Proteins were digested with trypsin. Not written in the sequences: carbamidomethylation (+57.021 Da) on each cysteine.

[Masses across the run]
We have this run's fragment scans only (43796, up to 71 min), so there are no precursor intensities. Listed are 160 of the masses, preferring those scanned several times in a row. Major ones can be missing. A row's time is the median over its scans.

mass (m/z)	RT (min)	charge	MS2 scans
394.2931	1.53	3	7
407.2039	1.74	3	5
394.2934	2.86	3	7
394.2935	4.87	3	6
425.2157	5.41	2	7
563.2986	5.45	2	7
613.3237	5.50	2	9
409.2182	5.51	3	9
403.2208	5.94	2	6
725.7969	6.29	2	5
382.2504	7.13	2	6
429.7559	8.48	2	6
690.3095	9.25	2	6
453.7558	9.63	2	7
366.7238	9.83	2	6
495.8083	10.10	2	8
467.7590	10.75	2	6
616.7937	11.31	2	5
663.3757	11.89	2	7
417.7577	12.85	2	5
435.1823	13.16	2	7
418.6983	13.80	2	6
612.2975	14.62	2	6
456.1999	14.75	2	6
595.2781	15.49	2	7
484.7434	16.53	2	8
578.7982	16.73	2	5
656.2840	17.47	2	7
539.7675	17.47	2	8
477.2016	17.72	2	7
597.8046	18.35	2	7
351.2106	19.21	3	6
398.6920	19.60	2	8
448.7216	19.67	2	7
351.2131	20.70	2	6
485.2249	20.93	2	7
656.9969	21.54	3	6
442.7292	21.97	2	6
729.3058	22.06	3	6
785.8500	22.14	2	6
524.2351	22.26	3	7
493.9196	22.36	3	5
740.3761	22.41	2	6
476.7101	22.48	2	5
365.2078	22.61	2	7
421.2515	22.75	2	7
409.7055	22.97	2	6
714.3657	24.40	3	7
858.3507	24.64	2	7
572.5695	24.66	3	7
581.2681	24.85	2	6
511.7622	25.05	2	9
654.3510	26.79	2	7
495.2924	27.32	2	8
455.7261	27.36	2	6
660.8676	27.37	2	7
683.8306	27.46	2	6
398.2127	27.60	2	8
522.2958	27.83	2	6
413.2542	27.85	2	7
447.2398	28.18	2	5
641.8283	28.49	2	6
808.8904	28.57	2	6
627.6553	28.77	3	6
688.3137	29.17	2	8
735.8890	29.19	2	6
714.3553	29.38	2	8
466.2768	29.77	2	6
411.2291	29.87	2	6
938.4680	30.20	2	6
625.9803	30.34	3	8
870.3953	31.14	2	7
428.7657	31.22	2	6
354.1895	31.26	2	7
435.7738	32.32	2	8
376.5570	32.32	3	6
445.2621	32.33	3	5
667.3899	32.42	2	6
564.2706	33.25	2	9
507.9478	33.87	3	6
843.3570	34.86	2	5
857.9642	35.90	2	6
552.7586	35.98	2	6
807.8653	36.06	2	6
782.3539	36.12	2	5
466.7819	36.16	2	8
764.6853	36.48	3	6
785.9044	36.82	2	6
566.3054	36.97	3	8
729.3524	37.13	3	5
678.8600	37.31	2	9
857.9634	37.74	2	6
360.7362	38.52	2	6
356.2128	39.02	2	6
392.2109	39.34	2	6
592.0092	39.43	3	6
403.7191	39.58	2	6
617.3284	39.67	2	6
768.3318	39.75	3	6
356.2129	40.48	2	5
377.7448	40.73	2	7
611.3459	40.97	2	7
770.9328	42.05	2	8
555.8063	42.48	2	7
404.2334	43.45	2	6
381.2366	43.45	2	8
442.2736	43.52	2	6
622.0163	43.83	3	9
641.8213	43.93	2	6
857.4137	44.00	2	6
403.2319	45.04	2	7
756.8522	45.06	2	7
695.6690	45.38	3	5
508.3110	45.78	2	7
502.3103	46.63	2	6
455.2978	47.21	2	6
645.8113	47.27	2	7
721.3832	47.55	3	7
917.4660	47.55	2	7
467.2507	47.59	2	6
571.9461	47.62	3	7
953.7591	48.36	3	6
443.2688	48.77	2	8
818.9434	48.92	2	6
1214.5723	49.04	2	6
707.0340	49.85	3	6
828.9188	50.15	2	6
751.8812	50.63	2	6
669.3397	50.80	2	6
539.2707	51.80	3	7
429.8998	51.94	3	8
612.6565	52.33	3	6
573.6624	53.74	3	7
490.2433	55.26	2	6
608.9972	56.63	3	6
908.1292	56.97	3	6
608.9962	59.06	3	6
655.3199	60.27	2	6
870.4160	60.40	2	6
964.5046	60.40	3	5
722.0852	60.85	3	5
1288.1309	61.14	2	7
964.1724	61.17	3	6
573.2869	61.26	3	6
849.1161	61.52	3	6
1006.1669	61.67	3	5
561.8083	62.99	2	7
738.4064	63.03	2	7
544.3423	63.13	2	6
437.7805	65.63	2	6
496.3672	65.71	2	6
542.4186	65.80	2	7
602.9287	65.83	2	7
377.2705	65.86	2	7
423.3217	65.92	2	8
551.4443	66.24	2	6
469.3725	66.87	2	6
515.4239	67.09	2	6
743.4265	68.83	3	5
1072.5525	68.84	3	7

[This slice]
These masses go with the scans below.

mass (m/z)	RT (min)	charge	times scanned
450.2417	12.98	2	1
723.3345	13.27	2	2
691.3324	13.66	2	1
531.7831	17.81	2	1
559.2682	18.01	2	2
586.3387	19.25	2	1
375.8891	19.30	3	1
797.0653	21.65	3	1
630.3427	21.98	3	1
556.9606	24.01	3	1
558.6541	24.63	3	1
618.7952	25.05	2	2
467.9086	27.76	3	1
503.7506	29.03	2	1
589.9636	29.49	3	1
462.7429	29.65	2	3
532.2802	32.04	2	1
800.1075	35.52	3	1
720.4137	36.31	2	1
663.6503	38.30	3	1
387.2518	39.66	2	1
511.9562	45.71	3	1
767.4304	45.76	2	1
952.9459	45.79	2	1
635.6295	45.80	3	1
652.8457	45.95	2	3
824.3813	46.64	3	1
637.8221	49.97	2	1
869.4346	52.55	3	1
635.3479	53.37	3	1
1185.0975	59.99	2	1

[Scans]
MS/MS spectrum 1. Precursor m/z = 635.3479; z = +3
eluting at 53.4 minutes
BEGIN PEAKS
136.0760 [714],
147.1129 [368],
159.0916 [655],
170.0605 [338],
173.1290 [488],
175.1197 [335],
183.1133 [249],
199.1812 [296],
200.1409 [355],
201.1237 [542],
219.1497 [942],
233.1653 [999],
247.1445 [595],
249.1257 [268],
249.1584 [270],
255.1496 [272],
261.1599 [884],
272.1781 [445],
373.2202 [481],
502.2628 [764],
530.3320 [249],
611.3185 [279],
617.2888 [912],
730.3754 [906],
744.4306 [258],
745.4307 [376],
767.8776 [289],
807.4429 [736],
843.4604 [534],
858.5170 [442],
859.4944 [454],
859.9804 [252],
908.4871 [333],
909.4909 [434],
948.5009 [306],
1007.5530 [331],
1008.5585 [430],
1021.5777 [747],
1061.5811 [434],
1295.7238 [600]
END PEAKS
Identified fragments:
- 175.1197: y1 +R
- 373.2202: y3 +PT
- 502.2628: y4 +E
- 617.2888: y5 +D
- 730.3754: y6 +L
- 843.4604: y7 +I
- 1295.7238: y11
- 948.5009: b8
- 1061.5811: b9 +L
- 272.1781: a2
- 159.0916: imm W
Peptide call: WLATHPELLILDEPTR
Confidence: almost certain, 99%

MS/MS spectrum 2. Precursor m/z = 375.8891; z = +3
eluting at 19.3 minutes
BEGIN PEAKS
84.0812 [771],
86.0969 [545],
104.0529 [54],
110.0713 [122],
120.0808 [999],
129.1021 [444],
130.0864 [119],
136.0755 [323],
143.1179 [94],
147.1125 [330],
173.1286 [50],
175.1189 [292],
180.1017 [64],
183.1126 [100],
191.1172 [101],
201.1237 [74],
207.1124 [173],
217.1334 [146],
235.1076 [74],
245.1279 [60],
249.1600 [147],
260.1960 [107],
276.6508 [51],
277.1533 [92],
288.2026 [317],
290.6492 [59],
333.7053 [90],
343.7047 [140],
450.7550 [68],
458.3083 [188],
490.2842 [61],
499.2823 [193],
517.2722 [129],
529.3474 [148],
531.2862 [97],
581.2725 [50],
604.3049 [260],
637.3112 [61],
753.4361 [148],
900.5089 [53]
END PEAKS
Identified fragments:
- 175.1189: y1 +R
- 288.2026: y2 +I
- 458.3083: y4 +GI
- 529.3474: y5 +A
- 333.7053: y6^2+ +H
- 753.4361: y7 +S
- 900.5089: y8 +F
- 450.7550: y8^2+
- 499.2823: y9^2+ +P
- 290.6492: b5-17^2+
- 207.1124: internal-FS-28
- 217.1334: internal-PF-28
- 235.1076: internal-FS
- 245.1279: internal-PF
- 84.0812: imm K-17
- 86.0969: imm L/I
- 110.0713: imm H
- 120.0808: imm F
Peptide call: KPFSHAGIIR
Confidence: almost certain, 99%

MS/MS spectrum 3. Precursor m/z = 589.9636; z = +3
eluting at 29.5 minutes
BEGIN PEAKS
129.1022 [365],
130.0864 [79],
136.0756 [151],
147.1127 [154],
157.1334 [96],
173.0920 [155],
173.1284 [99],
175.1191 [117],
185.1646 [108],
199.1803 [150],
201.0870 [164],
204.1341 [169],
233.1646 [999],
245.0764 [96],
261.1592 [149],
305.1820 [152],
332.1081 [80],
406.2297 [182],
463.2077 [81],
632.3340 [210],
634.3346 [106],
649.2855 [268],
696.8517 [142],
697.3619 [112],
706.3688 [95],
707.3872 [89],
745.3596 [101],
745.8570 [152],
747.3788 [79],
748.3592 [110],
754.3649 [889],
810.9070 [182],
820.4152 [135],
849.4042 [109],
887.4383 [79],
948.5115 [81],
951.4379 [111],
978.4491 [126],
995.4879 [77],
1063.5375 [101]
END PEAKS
Identified fragments:
- 147.1127: y1 +K
- 204.1341: y2 +G
- 305.1820: y3 +T
- 406.2297: y4 +T
- 706.3688: y7 +SNV
- 820.4152: y8 +N
- 948.5115: y9 +K
- 1063.5375: y10 +D
- 632.3340: y12^2+ +SL
- 696.8517: y13^2+ +E
- 754.3649: y14^2+ +D
- 810.9070: y15^2+ +I
- 261.1592: b2 +FI
- 129.1022: y1-18
- 130.0864: y1-17
- 745.3596: y14-18^2+
- 745.8570: y14-17^2+
- 233.1646: a2
- 245.0764: internal-DE
- 332.1081: internal-DES
Peptide call: FIDESLDKNSNVTTGK
Confidence: almost certain, 99%

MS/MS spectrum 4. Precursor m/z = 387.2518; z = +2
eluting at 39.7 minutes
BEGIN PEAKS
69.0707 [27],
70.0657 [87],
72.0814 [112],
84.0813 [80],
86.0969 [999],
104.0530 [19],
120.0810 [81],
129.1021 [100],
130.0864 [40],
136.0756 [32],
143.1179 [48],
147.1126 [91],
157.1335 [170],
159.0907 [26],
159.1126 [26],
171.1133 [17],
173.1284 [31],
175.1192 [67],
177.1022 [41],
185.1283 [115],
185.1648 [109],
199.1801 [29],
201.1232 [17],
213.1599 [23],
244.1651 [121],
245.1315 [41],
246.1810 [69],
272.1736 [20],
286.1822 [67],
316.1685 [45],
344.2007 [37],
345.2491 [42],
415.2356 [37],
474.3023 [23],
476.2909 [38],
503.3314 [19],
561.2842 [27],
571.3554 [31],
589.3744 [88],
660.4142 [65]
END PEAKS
Identified fragments:
- 147.1126: y1 +K
- 246.1810: y2 +V
- 345.2491: y3 +V
- 476.2909: y4 +M
- 589.3744: y5 +L
- 660.4142: y6 +A
- 185.1283: b2 +IA
- 129.1021: y1-18
- 130.0864: y1-17
- 157.1335: a2
- 245.1315: internal-LM
- 316.1685: internal-ALM
- 344.2007: internal-LMV
- 415.2356: internal-ALMV
- 72.0814: imm V
- 84.0813: imm K-17
- 86.0969: imm L/I
- 104.0530: imm M
Peptide call: IALMVVK
Confidence: almost certain, 99%

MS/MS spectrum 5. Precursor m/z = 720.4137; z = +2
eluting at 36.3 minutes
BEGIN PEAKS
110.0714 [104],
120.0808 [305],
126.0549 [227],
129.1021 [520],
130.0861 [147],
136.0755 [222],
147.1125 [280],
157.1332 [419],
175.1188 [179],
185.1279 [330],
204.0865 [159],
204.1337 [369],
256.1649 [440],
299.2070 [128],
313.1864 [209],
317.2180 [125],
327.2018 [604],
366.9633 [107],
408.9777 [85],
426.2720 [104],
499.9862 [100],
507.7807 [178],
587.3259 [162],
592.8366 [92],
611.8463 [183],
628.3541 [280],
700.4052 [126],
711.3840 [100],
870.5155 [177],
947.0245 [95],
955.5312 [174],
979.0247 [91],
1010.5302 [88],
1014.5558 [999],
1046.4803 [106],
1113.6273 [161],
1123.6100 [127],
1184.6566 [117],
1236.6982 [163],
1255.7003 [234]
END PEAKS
Identified fragments:
- 147.1125: y1 +K
- 204.1337: y2 +G
- 317.2180: y3 +L
- 1014.5558: y9
- 507.7807: y9^2+
- 1113.6273: y10 +V
- 1184.6566: y11 +A
- 592.8366: y11^2+
- 1255.7003: y12 +A
- 628.3541: y12^2+
- 185.1279: b2 +AI
- 256.1649: b3 +A
- 327.2018: b4 +A
- 426.2720: b5 +V
- 1010.5302: b10
- 1123.6100: b11 +L
- 1236.6982: b12 +L
- 129.1021: y1-18
- 130.0861: y1-17
- 299.2070: y3-18
- 157.1332: a2
Peptide call: AIAAVPSRDELLGK
Confidence: almost certain, 99%

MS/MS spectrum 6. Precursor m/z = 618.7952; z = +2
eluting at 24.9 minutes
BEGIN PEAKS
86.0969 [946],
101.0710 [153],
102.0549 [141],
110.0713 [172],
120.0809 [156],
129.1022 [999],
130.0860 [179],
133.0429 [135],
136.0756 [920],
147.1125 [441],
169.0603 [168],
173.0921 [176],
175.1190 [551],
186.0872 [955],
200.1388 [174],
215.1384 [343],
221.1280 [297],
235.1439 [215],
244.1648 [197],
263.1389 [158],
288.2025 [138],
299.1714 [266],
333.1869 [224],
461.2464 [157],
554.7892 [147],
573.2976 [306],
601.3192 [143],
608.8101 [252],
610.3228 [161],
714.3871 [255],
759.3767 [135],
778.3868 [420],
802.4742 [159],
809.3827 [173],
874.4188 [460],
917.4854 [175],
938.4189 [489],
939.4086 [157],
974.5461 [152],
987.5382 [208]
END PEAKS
Identified fragments:
- 175.1190: y1 +R
- 333.1869: y3 +GT
- 461.2464: y4 +Q
- 778.3868: y7 +GM(ox)I
- 938.4189: y8 +C
- 186.0872: b2 +AN
- 299.1714: b3 +I
- 714.3871: y7-64
- 874.4188: y8-64
- 169.0603: b2-17
- 86.0969: imm L/I
- 101.0710: imm Q
- 133.0429: imm C(cam)
Peptide call: ANICGM(ox)IQGTR
Confidence: almost certain, 99%

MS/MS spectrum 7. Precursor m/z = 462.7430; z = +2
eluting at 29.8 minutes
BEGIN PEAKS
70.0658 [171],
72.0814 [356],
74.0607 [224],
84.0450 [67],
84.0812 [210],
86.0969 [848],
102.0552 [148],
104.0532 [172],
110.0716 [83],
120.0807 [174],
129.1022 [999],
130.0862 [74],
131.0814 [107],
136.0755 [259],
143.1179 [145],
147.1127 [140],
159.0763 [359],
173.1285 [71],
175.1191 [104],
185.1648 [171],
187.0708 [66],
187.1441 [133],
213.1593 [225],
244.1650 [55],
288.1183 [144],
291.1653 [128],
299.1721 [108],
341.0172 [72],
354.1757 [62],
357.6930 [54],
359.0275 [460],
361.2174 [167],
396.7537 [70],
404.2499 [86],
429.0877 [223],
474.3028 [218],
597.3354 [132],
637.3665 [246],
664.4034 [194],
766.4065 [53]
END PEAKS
Identified fragments:
- 361.2174: y3 +SRV
- 474.3028: y4 +L
- 637.3665: y5 +Y
- 766.4065: y6 +E
- 159.0763: b2 +TG
- 288.1183: b3 +E
- 74.0607: a1
- 131.0814: a2
- 72.0814: imm V
- 84.0450: imm E-18
- 86.0969: imm L/I
- 102.0552: imm E
- 136.0755: imm Y
Peptide call: TGEYLSRV
Confidence: almost certain, 98%

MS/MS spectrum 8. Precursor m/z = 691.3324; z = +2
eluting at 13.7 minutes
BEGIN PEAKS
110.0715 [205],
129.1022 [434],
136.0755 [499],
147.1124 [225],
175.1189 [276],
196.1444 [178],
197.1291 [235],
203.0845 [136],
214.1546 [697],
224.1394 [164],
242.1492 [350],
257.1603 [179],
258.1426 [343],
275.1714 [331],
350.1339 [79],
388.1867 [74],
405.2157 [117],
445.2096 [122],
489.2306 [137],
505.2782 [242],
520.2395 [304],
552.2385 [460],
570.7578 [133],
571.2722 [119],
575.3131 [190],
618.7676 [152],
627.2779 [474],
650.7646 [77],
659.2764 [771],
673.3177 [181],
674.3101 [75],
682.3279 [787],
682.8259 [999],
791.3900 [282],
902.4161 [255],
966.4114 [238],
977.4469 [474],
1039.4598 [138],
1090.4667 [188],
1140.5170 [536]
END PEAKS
Identified fragments:
- 147.1124: y1 +K
- 575.3131: y5
- 791.3900: y7 +SE
- 977.4469: y9 +GE
- 489.2306: y9^2+
- 1140.5170: y10 +Y
- 570.7578: y10^2+
- 242.1492: b2 +QL
- 405.2157: b3 +Y
- 129.1022: y1-18
- 902.4161: y8-18
- 224.1394: b2-18
- 388.1867: b3-17
- 445.2096: b4-17
- 214.1546: a2
- 682.3279: p-18^2+
- 682.8259: p-17^2+
- 258.1426: internal-KE
- 350.1339: internal-YGE
- 136.0755: imm Y
Peptide call: QLYGESEGKENK
Confidence: highly likely, 90%

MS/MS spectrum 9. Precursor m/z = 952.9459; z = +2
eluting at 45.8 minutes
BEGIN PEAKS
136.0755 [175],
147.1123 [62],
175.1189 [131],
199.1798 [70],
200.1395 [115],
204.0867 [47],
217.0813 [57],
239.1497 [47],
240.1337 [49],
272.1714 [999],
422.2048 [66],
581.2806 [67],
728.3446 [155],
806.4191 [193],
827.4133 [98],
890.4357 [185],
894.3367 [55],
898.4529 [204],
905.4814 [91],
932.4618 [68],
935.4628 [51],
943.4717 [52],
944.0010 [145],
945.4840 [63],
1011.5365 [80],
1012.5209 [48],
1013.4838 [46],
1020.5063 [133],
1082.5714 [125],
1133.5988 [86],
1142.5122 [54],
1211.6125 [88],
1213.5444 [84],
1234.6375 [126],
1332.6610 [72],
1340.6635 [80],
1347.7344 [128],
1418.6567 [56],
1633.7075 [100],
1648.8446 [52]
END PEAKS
Identified fragments:
- 175.1189: y1 +R
- 272.1714: y2 +P
- 581.2806: y5 +GHD
- 728.3446: y6 +F
- 827.4133: y7 +V
- 898.4529: y8 +A
- 1011.5365: y9 +I
- 1082.5714: y10 +A
- 1211.6125: y11 +E
- 1340.6635: y12 +E
- 217.0813: b2 +TD
- 894.3367: b8
- 1633.7075: b15
- 136.0755: imm Y
Peptide call: TDYGQEEAIAVFGHDPR
Confidence: almost certain, 99%

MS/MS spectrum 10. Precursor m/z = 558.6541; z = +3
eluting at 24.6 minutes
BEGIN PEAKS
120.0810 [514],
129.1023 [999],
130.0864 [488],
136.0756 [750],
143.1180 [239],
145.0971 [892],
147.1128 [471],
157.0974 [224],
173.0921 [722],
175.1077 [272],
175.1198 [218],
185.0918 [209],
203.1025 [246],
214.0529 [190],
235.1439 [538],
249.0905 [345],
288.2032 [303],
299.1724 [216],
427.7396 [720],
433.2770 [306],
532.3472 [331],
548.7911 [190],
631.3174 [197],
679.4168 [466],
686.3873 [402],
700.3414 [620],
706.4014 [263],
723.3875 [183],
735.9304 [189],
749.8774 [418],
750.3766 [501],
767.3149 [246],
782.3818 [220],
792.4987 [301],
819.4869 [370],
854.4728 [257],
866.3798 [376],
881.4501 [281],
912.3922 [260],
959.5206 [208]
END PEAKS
Identified fragments:
- 147.1128: y1 +K
- 433.2770: y4 +GTK
- 532.3472: y5 +V
- 679.4168: y6 +F
- 792.4987: y7 +L
- 686.3873: y13^2+
- 735.9304: y14^2+ +V
- 203.1025: b2 +TT
- 782.3818: b8
- 881.4501: b9 +V
- 129.1023: y1-18
- 130.0864: y1-17
- 185.0918: b2-18
- 175.1077: a2
- 120.0810: imm F
Peptide call: TTVAHNGTVLFVGTKK at M+1
Confidence: almost certain, 99%

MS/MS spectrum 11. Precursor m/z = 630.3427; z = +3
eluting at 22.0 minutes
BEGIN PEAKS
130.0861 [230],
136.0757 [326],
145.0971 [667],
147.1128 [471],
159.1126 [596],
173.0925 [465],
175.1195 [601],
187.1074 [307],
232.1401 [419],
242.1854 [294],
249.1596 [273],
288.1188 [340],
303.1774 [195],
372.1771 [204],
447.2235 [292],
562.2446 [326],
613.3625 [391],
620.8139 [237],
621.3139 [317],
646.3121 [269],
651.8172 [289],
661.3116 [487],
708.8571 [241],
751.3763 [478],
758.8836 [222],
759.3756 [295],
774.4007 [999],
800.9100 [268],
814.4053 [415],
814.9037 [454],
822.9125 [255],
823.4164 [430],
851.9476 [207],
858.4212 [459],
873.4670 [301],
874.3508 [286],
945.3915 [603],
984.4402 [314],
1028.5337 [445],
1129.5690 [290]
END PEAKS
Identified fragments:
- 147.1128: y1 +K
- 447.2235: y5
- 562.2446: y6 +D
- 661.3116: y7 +V
- 774.4007: y8 +I
- 873.4670: y9 +V
- 187.1074: b2 +SV
- 130.0861: y1-17
- 159.1126: a2
Peptide call: SVKVQKEN(deam)TVIVDGAGDK at M+1
Confidence: about even, 40%
Competing matches: SVKVQKENTVIVDGAGDK at M+2 (less likely, 35%); SVKVQ(deam)KENTVIVDGAGDK at M+1 (less likely, 15%)
Either deamidation, or the instrument picked a heavier isotope.

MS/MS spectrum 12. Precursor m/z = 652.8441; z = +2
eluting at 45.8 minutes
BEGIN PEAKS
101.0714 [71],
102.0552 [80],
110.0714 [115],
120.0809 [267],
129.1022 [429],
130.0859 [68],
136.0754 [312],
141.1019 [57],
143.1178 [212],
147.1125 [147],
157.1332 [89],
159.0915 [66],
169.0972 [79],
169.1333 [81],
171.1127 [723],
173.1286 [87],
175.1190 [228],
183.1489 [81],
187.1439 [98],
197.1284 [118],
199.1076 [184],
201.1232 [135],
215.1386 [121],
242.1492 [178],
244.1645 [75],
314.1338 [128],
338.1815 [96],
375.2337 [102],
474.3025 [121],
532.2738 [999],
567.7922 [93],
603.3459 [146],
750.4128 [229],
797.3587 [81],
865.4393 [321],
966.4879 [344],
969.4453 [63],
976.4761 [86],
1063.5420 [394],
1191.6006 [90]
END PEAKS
Identified fragments:
- 175.1190: y1 +R
- 375.2337: y3 +TV
- 474.3025: y4 +V
- 603.3459: y5 +E
- 750.4128: y6 +F
- 865.4393: y7 +D
- 966.4879: y8 +T
- 1063.5420: y9 +P
- 532.2738: y9^2+
- 567.7922: y10^2+ +A
- 1191.6006: y11 +G
- 171.1127: b2 +LG
- 242.1492: b3 +A
- 143.1178: a2
- 141.1019: internal-AP-28
- 169.0972: internal-AP
- 173.1286: internal-VT-28
- 199.1076: internal-PT
- 201.1232: internal-VT
- 314.1338: internal-PTD
- 102.0552: imm E
- 120.0809: imm F
Peptide call: LGAPTDFEVTVR
Confidence: almost certain, 99%

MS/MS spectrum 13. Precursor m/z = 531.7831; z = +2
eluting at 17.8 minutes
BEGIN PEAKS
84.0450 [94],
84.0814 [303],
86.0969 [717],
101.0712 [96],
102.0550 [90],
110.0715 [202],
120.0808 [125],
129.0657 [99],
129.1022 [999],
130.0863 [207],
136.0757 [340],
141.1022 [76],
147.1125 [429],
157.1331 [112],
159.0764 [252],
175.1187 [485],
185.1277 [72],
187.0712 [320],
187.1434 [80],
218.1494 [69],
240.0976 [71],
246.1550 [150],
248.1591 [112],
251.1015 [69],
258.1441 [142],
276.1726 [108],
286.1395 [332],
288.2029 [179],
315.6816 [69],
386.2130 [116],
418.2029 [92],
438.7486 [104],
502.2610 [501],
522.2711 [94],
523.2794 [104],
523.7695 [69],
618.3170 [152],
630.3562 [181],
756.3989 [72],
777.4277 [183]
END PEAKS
Identified fragments:
- 175.1187: y1 +R
- 502.2610: y4 +PTE
- 630.3562: y5 +K
- 315.6816: y5^2+
- 777.4277: y6 +F
- 438.7486: y7^2+ +V
- 187.0712: b2 +GE
- 286.1395: b3 +V
- 159.0764: a2
- 258.1441: a3
- 84.0450: imm E-18
- 84.0814: imm K-17
- 102.0550: imm E
- 120.0808: imm F
Peptide call: GEVFKPTER
Confidence: highly likely, 85%

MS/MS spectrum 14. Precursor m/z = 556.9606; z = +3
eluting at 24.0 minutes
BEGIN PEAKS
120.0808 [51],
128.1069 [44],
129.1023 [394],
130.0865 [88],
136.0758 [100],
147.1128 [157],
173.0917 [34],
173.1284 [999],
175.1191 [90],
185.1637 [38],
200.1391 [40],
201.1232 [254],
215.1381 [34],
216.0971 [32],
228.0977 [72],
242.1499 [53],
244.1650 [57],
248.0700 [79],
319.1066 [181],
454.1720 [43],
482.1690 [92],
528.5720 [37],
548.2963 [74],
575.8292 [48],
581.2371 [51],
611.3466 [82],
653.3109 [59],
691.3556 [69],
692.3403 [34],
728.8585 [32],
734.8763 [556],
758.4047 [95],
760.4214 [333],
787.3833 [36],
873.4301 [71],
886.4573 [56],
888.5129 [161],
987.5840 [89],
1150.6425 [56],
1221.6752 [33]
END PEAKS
Identified fragments: none
Peptide call: unassigned

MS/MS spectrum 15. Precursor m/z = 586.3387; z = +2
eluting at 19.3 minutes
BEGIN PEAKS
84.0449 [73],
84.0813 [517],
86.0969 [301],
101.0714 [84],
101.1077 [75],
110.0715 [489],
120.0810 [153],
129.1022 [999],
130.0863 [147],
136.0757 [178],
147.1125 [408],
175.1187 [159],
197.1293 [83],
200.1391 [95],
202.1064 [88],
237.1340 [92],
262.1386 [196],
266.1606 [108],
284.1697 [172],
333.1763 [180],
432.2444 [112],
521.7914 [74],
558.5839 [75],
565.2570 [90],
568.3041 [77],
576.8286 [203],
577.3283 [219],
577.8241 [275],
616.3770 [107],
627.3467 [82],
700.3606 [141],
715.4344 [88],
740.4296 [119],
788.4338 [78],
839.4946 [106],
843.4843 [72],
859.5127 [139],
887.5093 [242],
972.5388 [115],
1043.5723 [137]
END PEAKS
Identified fragments:
- 147.1125: y1 +K
- 262.1386: y2 +D
- 333.1763: y3 +A
- 432.2444: y4 +V
- 715.4344: y7 +VAI
- 843.4843: y8 +Q
- 972.5388: y9 +E
- 1043.5723: y10 +A
- 200.1391: b2 +KA
- 627.3467: b6
- 740.4296: b7 +I
- 839.4946: b8 +V
- 129.1022: y1-18
- 130.0863: y1-17
- 101.1077: a1
- 577.3283: p-18^2+
- 577.8241: p-17^2+
- 84.0449: imm E-18
- 84.0813: imm K-17
- 86.0969: imm L/I
- 101.0714: imm Q
Peptide call: KAEQVAIVADK
Confidence: almost certain, 99%

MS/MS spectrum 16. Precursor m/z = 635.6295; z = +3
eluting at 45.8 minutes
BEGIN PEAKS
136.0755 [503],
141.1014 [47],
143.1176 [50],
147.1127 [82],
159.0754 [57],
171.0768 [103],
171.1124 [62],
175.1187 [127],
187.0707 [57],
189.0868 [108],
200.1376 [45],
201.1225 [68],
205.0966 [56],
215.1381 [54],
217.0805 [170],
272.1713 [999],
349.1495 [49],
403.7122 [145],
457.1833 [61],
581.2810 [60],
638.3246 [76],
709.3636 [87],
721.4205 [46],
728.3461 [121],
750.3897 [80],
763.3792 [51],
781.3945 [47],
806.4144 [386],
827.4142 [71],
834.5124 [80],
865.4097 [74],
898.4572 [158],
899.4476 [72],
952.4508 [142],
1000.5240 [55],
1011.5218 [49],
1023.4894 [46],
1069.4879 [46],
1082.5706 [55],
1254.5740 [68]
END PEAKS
Same neutral mass as scan 9, in a different charge state and at about the same time. The peaks in common include that scan's y1, y2, y5, y6, y7, y8, y9 and y10.
Identified fragments:
- 175.1187: y1 +R
- 272.1713: y2 +P
- 581.2810: y5 +GHD
- 728.3461: y6 +F
- 827.4142: y7 +V
- 898.4572: y8 +A
- 1011.5218: y9 +I
- 1082.5706: y10 +A
- 763.3792: y14^2+
- 217.0805: b2 +TD
- 189.0868: a2
- 143.1176: internal-AV-28
- 171.1124: internal-AV
- 205.0966: internal-FG
- 349.1495: internal-YGQ
- 457.1833: internal-FGHD
- 136.0755: imm Y
Peptide call: TDYGQEEAIAVFGHDPR
Confidence: almost certain, 99%

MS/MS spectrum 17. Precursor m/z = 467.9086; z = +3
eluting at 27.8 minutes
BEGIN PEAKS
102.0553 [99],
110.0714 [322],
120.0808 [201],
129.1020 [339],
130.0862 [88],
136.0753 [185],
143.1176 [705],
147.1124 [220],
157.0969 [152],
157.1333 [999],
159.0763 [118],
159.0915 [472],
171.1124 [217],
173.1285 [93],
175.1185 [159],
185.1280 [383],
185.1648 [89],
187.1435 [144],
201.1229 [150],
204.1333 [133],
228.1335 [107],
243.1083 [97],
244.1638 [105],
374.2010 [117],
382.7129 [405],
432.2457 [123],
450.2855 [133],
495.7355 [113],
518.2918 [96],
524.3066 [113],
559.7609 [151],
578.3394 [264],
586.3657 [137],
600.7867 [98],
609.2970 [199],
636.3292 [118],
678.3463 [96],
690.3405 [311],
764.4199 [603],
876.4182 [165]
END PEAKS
Identified fragments:
- 147.1124: y1 +K
- 204.1333: y2 +G
- 518.2918: y5 +EGK
- 690.3405: y7 +GD
- 876.4182: y8 +W
- 495.7355: y9^2+ +N
- 559.7609: y11^2+ +GA
- 609.2970: y12^2+ +V
- 185.1280: b2 +AI
- 129.1020: y1-18
- 130.0862: y1-17
- 600.7867: y12-17^2+
- 157.1333: a2
- 228.1335: internal-VGA
- 243.1083: internal-GAN
- 102.0553: imm E
- 159.0915: imm W
Peptide call: AIVGANWGDEGKGK
Confidence: almost certain, 99%

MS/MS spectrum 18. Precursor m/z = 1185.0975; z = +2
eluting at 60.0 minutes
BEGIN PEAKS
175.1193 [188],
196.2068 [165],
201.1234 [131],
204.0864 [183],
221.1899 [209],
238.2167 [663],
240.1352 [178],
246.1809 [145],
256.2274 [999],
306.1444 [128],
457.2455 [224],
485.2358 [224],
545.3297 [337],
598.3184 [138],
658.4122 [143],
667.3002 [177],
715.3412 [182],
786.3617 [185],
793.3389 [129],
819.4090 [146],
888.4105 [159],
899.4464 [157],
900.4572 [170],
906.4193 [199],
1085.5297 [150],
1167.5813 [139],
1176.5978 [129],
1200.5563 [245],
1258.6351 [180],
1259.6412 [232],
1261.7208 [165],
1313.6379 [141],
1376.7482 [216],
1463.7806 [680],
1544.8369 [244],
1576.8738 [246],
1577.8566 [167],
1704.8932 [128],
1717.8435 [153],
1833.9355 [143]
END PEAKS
Identified fragments:
- 246.1809: y2 +VK
- 545.3297: y5 +DAI
- 658.4122: y6 +I
- 1261.7208: y11
- 1376.7482: y12 +D
- 1463.7806: y13 +S
- 1576.8738: y14 +L
- 1704.8932: y15 +Q
- 1833.9355: y16 +E
- 306.1444: b3 +ASF
- 793.3389: b7
- 906.4193: b8 +L
- 888.4105: b8-18
- 1176.5978: p-17^2+
Peptide call: ASFTEEQLSDNFQTLIDAIVK
Confidence: almost certain, 99%

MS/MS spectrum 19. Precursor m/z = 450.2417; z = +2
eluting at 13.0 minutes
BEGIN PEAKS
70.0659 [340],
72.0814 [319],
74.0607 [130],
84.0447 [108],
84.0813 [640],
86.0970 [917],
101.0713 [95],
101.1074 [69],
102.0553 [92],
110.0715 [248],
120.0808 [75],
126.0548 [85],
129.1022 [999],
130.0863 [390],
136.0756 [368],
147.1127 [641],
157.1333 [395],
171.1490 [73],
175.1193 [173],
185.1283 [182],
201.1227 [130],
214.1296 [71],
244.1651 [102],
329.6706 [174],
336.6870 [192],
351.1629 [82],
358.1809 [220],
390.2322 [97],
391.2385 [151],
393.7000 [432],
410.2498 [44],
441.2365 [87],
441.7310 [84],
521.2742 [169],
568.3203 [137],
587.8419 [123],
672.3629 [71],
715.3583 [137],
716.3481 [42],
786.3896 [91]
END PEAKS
Identified fragments:
- 147.1127: y1 +K
- 390.2322: y4 +GSV
- 521.2742: y5 +M
- 329.6706: y6^2+ +H
- 715.3583: y7 +G
- 358.1809: y7^2+
- 786.3896: y8 +A
- 393.7000: y8^2+
- 185.1283: b2 +LA
- 129.1022: y1-18
- 130.0863: y1-17
- 157.1333: a2
- 441.2365: p-18^2+
- 441.7310: p-17^2+
- 72.0814: imm V
- 84.0813: imm K-17
- 86.0970: imm L/I
- 101.1074: imm K
- 110.0715: imm H
Peptide call: LAGHMGSVK
Confidence: almost certain, 99%

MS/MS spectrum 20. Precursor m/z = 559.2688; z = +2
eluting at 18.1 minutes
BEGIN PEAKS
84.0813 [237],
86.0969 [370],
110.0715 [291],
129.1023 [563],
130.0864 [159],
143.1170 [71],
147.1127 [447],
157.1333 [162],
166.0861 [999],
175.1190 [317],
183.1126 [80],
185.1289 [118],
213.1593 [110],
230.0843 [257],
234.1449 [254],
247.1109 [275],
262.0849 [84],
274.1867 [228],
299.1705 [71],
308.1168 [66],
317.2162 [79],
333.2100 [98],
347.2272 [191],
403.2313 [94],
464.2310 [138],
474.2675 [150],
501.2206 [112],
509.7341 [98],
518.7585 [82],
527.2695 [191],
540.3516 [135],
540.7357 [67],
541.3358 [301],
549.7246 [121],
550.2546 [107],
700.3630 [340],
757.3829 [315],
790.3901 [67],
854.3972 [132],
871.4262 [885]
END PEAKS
Identified fragments:
- 147.1127: y1 +K
- 333.2100: y3 +SV
- 790.3901: y7
- 464.2310: y8^2+ +H
- 129.1023: y1-18
- 130.0864: y1-17
- 308.1168: b3-18
- 84.0813: imm K-17
- 86.0969: imm L/I
- 110.0715: imm H
Peptide call: GMHNLDDSVK at M+2
Confidence: more likely than not, 80%

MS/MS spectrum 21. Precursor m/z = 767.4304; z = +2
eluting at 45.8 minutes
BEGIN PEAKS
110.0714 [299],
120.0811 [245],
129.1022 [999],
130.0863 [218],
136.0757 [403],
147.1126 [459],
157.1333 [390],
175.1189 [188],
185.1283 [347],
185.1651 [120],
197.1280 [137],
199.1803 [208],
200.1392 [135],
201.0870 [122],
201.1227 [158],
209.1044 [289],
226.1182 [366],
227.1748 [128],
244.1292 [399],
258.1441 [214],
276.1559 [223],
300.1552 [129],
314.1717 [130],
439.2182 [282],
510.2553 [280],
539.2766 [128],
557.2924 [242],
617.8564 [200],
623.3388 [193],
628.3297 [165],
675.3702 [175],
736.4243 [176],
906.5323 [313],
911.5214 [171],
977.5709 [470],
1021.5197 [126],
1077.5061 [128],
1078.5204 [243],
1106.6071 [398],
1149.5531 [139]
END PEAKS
Identified fragments:
- 147.1126: y1 +K
- 276.1559: y2 +E
- 439.2182: y3 +Y
- 510.2553: y4 +A
- 623.3388: y5 +L
- 736.4243: y6 +L
- 906.5323: y8 +GL
- 977.5709: y9 +A
- 1106.6071: y10 +E
- 617.8564: y11^2+ +K
- 675.3702: y12^2+ +D
- 185.1283: b2 +AL
- 300.1552: b3 +D
- 557.2924: b5 +KE
- 628.3297: b6 +A
- 911.5214: b9 +GLL
- 129.1022: y1-18
- 130.0863: y1-17
- 258.1441: y2-18
- 539.2766: b5-18
- 157.1333: a2
- 199.1803: internal-LL-28
- 201.0870: internal-EA
- 227.1748: internal-LL
- 244.1292: internal-DK
- 136.0757: imm Y
Peptide call: ALDKEAGLLLAYEK
Confidence: almost certain, 99%

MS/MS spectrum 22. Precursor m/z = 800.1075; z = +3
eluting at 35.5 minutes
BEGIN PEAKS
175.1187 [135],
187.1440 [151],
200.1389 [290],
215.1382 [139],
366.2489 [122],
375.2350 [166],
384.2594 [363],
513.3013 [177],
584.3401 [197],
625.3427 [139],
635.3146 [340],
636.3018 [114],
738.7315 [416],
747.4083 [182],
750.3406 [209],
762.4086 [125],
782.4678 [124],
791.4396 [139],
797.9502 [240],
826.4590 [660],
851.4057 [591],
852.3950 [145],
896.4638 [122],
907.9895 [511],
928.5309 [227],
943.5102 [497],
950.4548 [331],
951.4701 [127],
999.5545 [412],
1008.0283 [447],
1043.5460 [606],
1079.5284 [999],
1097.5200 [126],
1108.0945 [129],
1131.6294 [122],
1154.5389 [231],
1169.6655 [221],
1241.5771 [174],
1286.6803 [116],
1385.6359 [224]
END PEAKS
Identified fragments:
- 175.1187: y1 +R
- 375.2350: y3 +LS
- 928.5309: y8
- 999.5545: y9 +A
- 1169.6655: y11 +GI
- 797.9502: y15^2+
- 826.4590: y16^2+ +G
- 907.9895: y17^2+ +Y
- 943.5102: y18^2+ +A
- 1008.0283: y19^2+ +E
- 1043.5460: y20^2+ +A
- 738.7315: y21^3+ +K
- 762.4086: y22^3+ +A
- 384.2594: b4
- 513.3013: b5 +E
- 584.3401: b6 +A
- 747.4083: b7 +Y
- 1286.6803: b13
- 366.2489: b4-18
- 791.4396: b16-17^2+
- 200.1389: internal-AK
Peptide call: LAKAEAYGPVTQGIAKPVNDLSR
Confidence: almost certain, 99%

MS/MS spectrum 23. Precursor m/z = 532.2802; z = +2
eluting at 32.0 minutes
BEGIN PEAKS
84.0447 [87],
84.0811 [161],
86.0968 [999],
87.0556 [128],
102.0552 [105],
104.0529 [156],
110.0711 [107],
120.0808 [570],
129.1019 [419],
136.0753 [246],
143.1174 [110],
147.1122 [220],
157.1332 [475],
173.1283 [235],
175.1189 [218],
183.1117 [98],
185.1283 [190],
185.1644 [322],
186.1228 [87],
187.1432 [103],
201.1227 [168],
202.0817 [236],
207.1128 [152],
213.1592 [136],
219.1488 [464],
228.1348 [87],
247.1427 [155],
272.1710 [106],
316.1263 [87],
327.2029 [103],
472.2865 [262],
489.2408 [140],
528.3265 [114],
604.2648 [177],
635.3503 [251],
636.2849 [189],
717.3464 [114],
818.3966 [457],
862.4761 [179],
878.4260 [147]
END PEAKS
Identified fragments:
- 175.1189: y1 +R
- 472.2865: y4 +PLS
- 635.3503: y5 +Y
- 862.4761: y7 +NI
- 202.0817: b2 +NS
- 316.1263: b3 +N
- 228.1348: y4-17^2+
- 87.0556: a1
- 86.0968: imm L/I
- 136.0753: imm Y
Peptide call: NSNIYPLSR
Confidence: about even, 50%
Competing matches: AIMQEIETK at M+1 (less likely, 5%)
Different peptides fit this precursor.

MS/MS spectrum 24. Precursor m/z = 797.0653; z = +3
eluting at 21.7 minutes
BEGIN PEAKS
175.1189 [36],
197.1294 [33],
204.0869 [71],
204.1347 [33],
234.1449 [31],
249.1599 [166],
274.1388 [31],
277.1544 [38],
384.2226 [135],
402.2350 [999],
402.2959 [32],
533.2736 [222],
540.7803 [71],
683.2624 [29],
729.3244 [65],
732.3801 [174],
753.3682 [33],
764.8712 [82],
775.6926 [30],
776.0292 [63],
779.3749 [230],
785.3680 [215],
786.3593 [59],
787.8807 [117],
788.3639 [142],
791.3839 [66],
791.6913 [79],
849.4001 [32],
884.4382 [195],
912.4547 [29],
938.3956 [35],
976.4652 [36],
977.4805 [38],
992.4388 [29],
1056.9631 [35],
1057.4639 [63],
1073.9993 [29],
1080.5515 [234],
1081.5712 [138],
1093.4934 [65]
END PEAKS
Identified fragments:
- 175.1189: y1 +R
- 785.3680: y7
- 884.4382: y8 +V
- 1080.5515: y10 +PV
- 540.7803: y10^2+
- 1073.9993: y19^2+
- 849.4001: b7
- 977.4805: b8 +K
Peptide call: KIEEDYAKTETPVVSNNSAHR at M+1
Confidence: highly likely, 90%

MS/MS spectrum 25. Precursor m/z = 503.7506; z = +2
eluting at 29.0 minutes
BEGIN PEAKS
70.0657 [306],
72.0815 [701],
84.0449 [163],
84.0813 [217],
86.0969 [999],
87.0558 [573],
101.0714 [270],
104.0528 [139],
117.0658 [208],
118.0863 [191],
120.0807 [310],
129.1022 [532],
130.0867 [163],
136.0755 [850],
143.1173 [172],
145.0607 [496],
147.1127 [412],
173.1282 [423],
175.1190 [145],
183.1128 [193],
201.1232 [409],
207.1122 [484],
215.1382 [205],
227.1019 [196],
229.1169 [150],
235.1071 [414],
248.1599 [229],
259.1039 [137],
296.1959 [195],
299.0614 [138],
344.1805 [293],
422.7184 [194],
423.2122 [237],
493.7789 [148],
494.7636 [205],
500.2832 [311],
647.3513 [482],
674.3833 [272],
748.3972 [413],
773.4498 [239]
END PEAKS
Identified fragments:
- 118.0863: y1 +V
- 344.1805: y3 +PE
- 500.2832: y4 +R
- 647.3513: y5 +F
- 748.3972: y6 +T
- 145.0607: b2 +SG
- 259.1039: b3 +N
- 229.1169: y2-18
- 422.7184: y7-18^2+
- 423.2122: y7-17^2+
- 117.0658: a2
- 70.0657: imm P
- 72.0815: imm V
- 84.0449: imm E-18
- 87.0558: imm N
- 120.0807: imm F
Peptide call: SGNTFRPEV
Confidence: almost certain, 99%

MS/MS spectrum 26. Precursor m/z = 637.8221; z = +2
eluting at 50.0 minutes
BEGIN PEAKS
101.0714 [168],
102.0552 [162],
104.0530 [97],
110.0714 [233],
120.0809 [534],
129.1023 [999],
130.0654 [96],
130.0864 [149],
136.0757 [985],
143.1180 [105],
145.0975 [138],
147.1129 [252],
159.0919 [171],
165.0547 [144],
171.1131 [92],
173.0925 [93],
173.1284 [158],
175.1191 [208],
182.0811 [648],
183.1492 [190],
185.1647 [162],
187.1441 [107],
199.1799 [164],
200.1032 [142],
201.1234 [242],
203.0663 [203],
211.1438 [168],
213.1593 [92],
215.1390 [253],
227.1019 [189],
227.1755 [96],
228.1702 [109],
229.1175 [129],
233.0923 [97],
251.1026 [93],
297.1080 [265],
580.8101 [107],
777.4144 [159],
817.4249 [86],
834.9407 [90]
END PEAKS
Identified fragments:
- 182.0811: y1 +Y
- 297.1080: y2 +D
- 228.1702: b2 +VK
- 777.4144: b7
- 211.1438: b2-17
- 120.0809: imm F
- 136.0757: imm Y
Peptide call: VKSTVFDISDY at M+1
Confidence: more likely than not, 80%

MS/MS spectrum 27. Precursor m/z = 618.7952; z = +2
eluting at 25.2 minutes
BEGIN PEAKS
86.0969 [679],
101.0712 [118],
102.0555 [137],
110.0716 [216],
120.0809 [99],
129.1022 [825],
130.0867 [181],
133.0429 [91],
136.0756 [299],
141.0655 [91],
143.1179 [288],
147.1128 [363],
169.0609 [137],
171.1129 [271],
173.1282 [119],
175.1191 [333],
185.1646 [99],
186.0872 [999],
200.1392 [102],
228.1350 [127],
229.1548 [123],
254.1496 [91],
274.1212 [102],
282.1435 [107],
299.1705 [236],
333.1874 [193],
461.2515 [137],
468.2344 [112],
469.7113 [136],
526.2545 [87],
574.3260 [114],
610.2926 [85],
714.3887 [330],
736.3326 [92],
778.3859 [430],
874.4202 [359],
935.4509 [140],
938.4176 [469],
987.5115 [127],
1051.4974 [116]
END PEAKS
The same precursor as scan 6 and at about the same time. The peaks in common include scan 6's b2, b3, y1, y3, y7 and y8.
Identified fragments:
- 175.1191: y1 +R
- 333.1874: y3 +GT
- 574.3260: y5 +IQ
- 778.3859: y7 +GM(ox)
- 938.4176: y8 +C
- 469.7113: y8^2+
- 1051.4974: y9 +I
- 526.2545: y9^2+
- 186.0872: b2 +AN
- 299.1705: b3 +I
- 714.3887: y7-64
- 874.4202: y8-64
- 169.0609: b2-17
- 282.1435: b3-17
- 200.1392: internal-NI-28
- 228.1350: internal-NI
- 274.1212: internal-IC
- 86.0969: imm L/I
- 101.0712: imm Q
- 133.0429: imm C(cam)
Peptide call: ANICGM(ox)IQGTR
Confidence: almost certain, 99%

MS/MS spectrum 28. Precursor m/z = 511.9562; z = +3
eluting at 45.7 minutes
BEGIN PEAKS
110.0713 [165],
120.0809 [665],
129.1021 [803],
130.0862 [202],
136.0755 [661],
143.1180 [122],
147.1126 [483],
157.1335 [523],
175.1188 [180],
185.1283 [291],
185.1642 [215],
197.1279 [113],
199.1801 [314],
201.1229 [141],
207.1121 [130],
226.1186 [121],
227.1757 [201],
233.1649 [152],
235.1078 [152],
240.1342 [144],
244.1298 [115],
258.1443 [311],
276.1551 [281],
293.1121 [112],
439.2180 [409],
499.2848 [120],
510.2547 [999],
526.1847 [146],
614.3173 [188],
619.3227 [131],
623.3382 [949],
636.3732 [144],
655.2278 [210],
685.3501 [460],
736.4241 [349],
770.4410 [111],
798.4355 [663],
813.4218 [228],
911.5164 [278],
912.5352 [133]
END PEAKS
Same neutral mass as scan 21, in a different charge state and at about the same time. Recurring here: scan 21's b2, b9, y1, y2, y3, y4, y5 and y6.
Identified fragments:
- 147.1126: y1 +K
- 276.1551: y2 +E
- 439.2180: y3 +Y
- 510.2547: y4 +A
- 623.3382: y5 +L
- 736.4241: y6 +L
- 185.1283: b2 +AL
- 685.3501: b7
- 798.4355: b8 +L
- 911.5164: b9 +L
- 129.1021: y1-18
- 130.0862: y1-17
- 258.1443: y2-18
- 157.1335: a2
- 770.4410: a8
- 199.1801: internal-LL-28
- 207.1121: internal-AY-28
- 227.1757: internal-LL
- 235.1078: internal-AY
- 244.1298: internal-DK
- 293.1121: internal-YE
- 136.0755: imm Y
Peptide call: ALDKEAGLLLAYEK
Confidence: almost certain, 99%

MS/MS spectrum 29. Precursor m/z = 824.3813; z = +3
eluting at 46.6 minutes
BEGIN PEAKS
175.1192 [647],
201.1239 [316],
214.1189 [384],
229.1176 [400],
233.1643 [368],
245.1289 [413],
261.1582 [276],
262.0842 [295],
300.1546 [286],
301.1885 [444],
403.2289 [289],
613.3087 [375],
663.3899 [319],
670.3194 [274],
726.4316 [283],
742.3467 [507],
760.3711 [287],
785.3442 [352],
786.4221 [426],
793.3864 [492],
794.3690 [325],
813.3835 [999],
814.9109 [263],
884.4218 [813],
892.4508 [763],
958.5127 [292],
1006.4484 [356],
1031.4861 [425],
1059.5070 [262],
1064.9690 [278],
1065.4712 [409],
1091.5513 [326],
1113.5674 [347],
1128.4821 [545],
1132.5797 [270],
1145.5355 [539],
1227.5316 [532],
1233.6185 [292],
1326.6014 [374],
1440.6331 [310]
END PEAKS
Identified fragments:
- 175.1192: y1 +R
- 613.3087: y5
- 742.3467: y6 +E
- 813.3835: y7 +A
- 884.4218: y8 +A
- 1031.4861: y9 +F
- 1145.5355: y10 +N
- 261.1582: b2 +LF
- 785.3442: b6
- 1128.4821: b9 +PDM
- 1227.5316: b10 +V
- 1326.6014: b11 +V
- 1440.6331: b12 +N
- 794.3690: b13^2+ +F
- 233.1643: a2
- 214.1189: internal-VN
Peptide call: LFEEEHPDMVVNFAAESHVDR
Confidence: almost certain, 99%

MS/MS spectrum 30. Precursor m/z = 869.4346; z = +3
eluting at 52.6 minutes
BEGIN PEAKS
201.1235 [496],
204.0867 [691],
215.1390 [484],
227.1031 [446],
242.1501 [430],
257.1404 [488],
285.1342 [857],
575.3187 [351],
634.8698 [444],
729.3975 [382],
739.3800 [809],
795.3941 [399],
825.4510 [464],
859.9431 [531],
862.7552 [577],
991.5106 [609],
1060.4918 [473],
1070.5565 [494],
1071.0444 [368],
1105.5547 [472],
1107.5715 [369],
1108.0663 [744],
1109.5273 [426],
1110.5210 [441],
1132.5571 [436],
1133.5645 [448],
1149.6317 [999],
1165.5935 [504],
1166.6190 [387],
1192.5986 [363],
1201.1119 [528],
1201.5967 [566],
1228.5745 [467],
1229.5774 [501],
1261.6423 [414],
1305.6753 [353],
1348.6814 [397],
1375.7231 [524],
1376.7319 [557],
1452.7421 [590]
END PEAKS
Identified fragments:
- 825.4510: y7
- 1149.6317: y10 +PNL
- 575.3187: y10^2+
- 1375.7231: y12 +PE
- 1060.4918: b9
- 1228.5745: b11 +PA
- 1261.6423: y11-17
- 862.7552: p-17^3+
- 1229.5774: b11 iso1
- 1376.7319: y12 iso1
Peptide call: FLHTLEDM(ox)GPAPEPNLTVLYSSR at M+3
Confidence: about even, 55%

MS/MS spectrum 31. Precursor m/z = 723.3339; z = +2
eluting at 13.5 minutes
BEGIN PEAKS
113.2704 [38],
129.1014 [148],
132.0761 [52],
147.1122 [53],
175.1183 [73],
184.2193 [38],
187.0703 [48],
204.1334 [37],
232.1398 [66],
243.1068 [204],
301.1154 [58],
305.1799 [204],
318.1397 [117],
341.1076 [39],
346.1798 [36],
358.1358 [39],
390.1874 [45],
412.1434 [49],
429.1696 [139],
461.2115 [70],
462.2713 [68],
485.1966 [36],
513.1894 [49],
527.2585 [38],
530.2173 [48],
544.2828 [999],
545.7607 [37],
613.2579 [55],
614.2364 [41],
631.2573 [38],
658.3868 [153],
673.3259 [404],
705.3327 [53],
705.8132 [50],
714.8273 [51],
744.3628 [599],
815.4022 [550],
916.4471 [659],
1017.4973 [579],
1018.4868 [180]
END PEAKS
Identified fragments:
- 175.1183: y1 +R
- 232.1398: y2 +G
- 346.1798: y3 +N
- 544.2828: y5 +PT
- 673.3259: y6 +E
- 744.3628: y7 +A
- 815.4022: y8 +A
- 916.4471: y9 +T
- 1017.4973: y10 +T
- 187.0703: b2 +AD
- 301.1154: b3 +N
- 429.1696: b4 +Q
- 530.2173: b5 +T
- 631.2573: b6 +T
- 527.2585: y5-17
- 412.1434: b4-17
- 513.1894: b5-17
- 613.2579: b6-18
- 614.2364: b6-17
- 714.8273: p-17^2+
- 243.1068: internal-NQ
- 358.1358: internal-DNQ
Peptide call: ADNQTTAAEPTNGR
Confidence: almost certain, 99%

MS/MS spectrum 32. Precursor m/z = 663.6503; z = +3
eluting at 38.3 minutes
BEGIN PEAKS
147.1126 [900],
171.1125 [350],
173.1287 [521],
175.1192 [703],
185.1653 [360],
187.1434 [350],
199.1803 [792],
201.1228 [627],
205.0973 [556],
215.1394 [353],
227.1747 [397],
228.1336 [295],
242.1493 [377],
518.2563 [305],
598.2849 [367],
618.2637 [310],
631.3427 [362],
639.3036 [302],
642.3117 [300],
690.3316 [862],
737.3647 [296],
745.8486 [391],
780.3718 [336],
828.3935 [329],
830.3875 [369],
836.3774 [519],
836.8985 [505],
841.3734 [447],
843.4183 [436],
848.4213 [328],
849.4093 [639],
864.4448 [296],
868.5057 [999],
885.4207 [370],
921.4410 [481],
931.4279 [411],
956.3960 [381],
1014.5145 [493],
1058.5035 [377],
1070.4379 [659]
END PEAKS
Identified fragments:
- 147.1126: y1 +K
- 518.2563: y5
- 631.3427: y6 +I
- 843.4183: y8 +PD
- 1058.5035: y11 +GSA
- 598.2849: y12^2+ +H
- 690.3316: y14^2+ +PS
- 836.3774: y16^2+ +YE
- 921.4410: y18^2+ +GL
- 205.0973: b2 +FG
- 931.4279: b8
- 745.8486: y15-18^2+
- 242.1493: internal-IAG
Peptide call: FGLYEPSHGSAPDIAGQDK
Confidence: almost certain, 99%

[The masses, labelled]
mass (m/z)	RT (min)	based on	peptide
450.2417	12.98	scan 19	LAGHMGSVK
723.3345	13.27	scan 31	ADNQTTAAEPTNGR
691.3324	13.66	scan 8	QLYGESEGKENK
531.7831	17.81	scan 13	GEVFKPTER
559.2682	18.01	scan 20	GMHNLDDSVK at M+2 (uncertain)
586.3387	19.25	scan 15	KAEQVAIVADK
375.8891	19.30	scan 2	KPFSHAGIIR
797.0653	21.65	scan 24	KIEEDYAKTETPVVSNNSAHR at M+1
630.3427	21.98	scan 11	SVKVQKEN(deam)TVIVDGAGDK at M+1 (uncertain)
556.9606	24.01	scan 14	unknown
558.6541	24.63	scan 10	TTVAHNGTVLFVGTKK at M+1
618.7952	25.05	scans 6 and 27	ANICGM(ox)IQGTR
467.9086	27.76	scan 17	AIVGANWGDEGKGK
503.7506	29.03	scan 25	SGNTFRPEV
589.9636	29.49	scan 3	FIDESLDKNSNVTTGK
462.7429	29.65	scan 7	TGEYLSRV
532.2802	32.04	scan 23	NSNIYPLSR (uncertain)
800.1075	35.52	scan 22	LAKAEAYGPVTQGIAKPVNDLSR
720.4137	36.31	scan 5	AIAAVPSRDELLGK
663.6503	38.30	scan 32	FGLYEPSHGSAPDIAGQDK
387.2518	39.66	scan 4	IALMVVK
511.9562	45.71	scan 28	ALDKEAGLLLAYEK
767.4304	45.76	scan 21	ALDKEAGLLLAYEK
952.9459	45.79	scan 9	TDYGQEEAIAVFGHDPR
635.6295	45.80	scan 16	TDYGQEEAIAVFGHDPR
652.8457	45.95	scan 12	LGAPTDFEVTVR
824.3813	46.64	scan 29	LFEEEHPDMVVNFAAESHVDR
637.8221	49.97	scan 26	VKSTVFDISDY at M+1 (uncertain)
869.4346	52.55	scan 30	FLHTLEDM(ox)GPAPEPNLTVLYSSR at M+3 (uncertain)
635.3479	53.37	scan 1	WLATHPELLILDEPTR
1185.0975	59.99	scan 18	ASFTEEQLSDNFQTLIDAIVK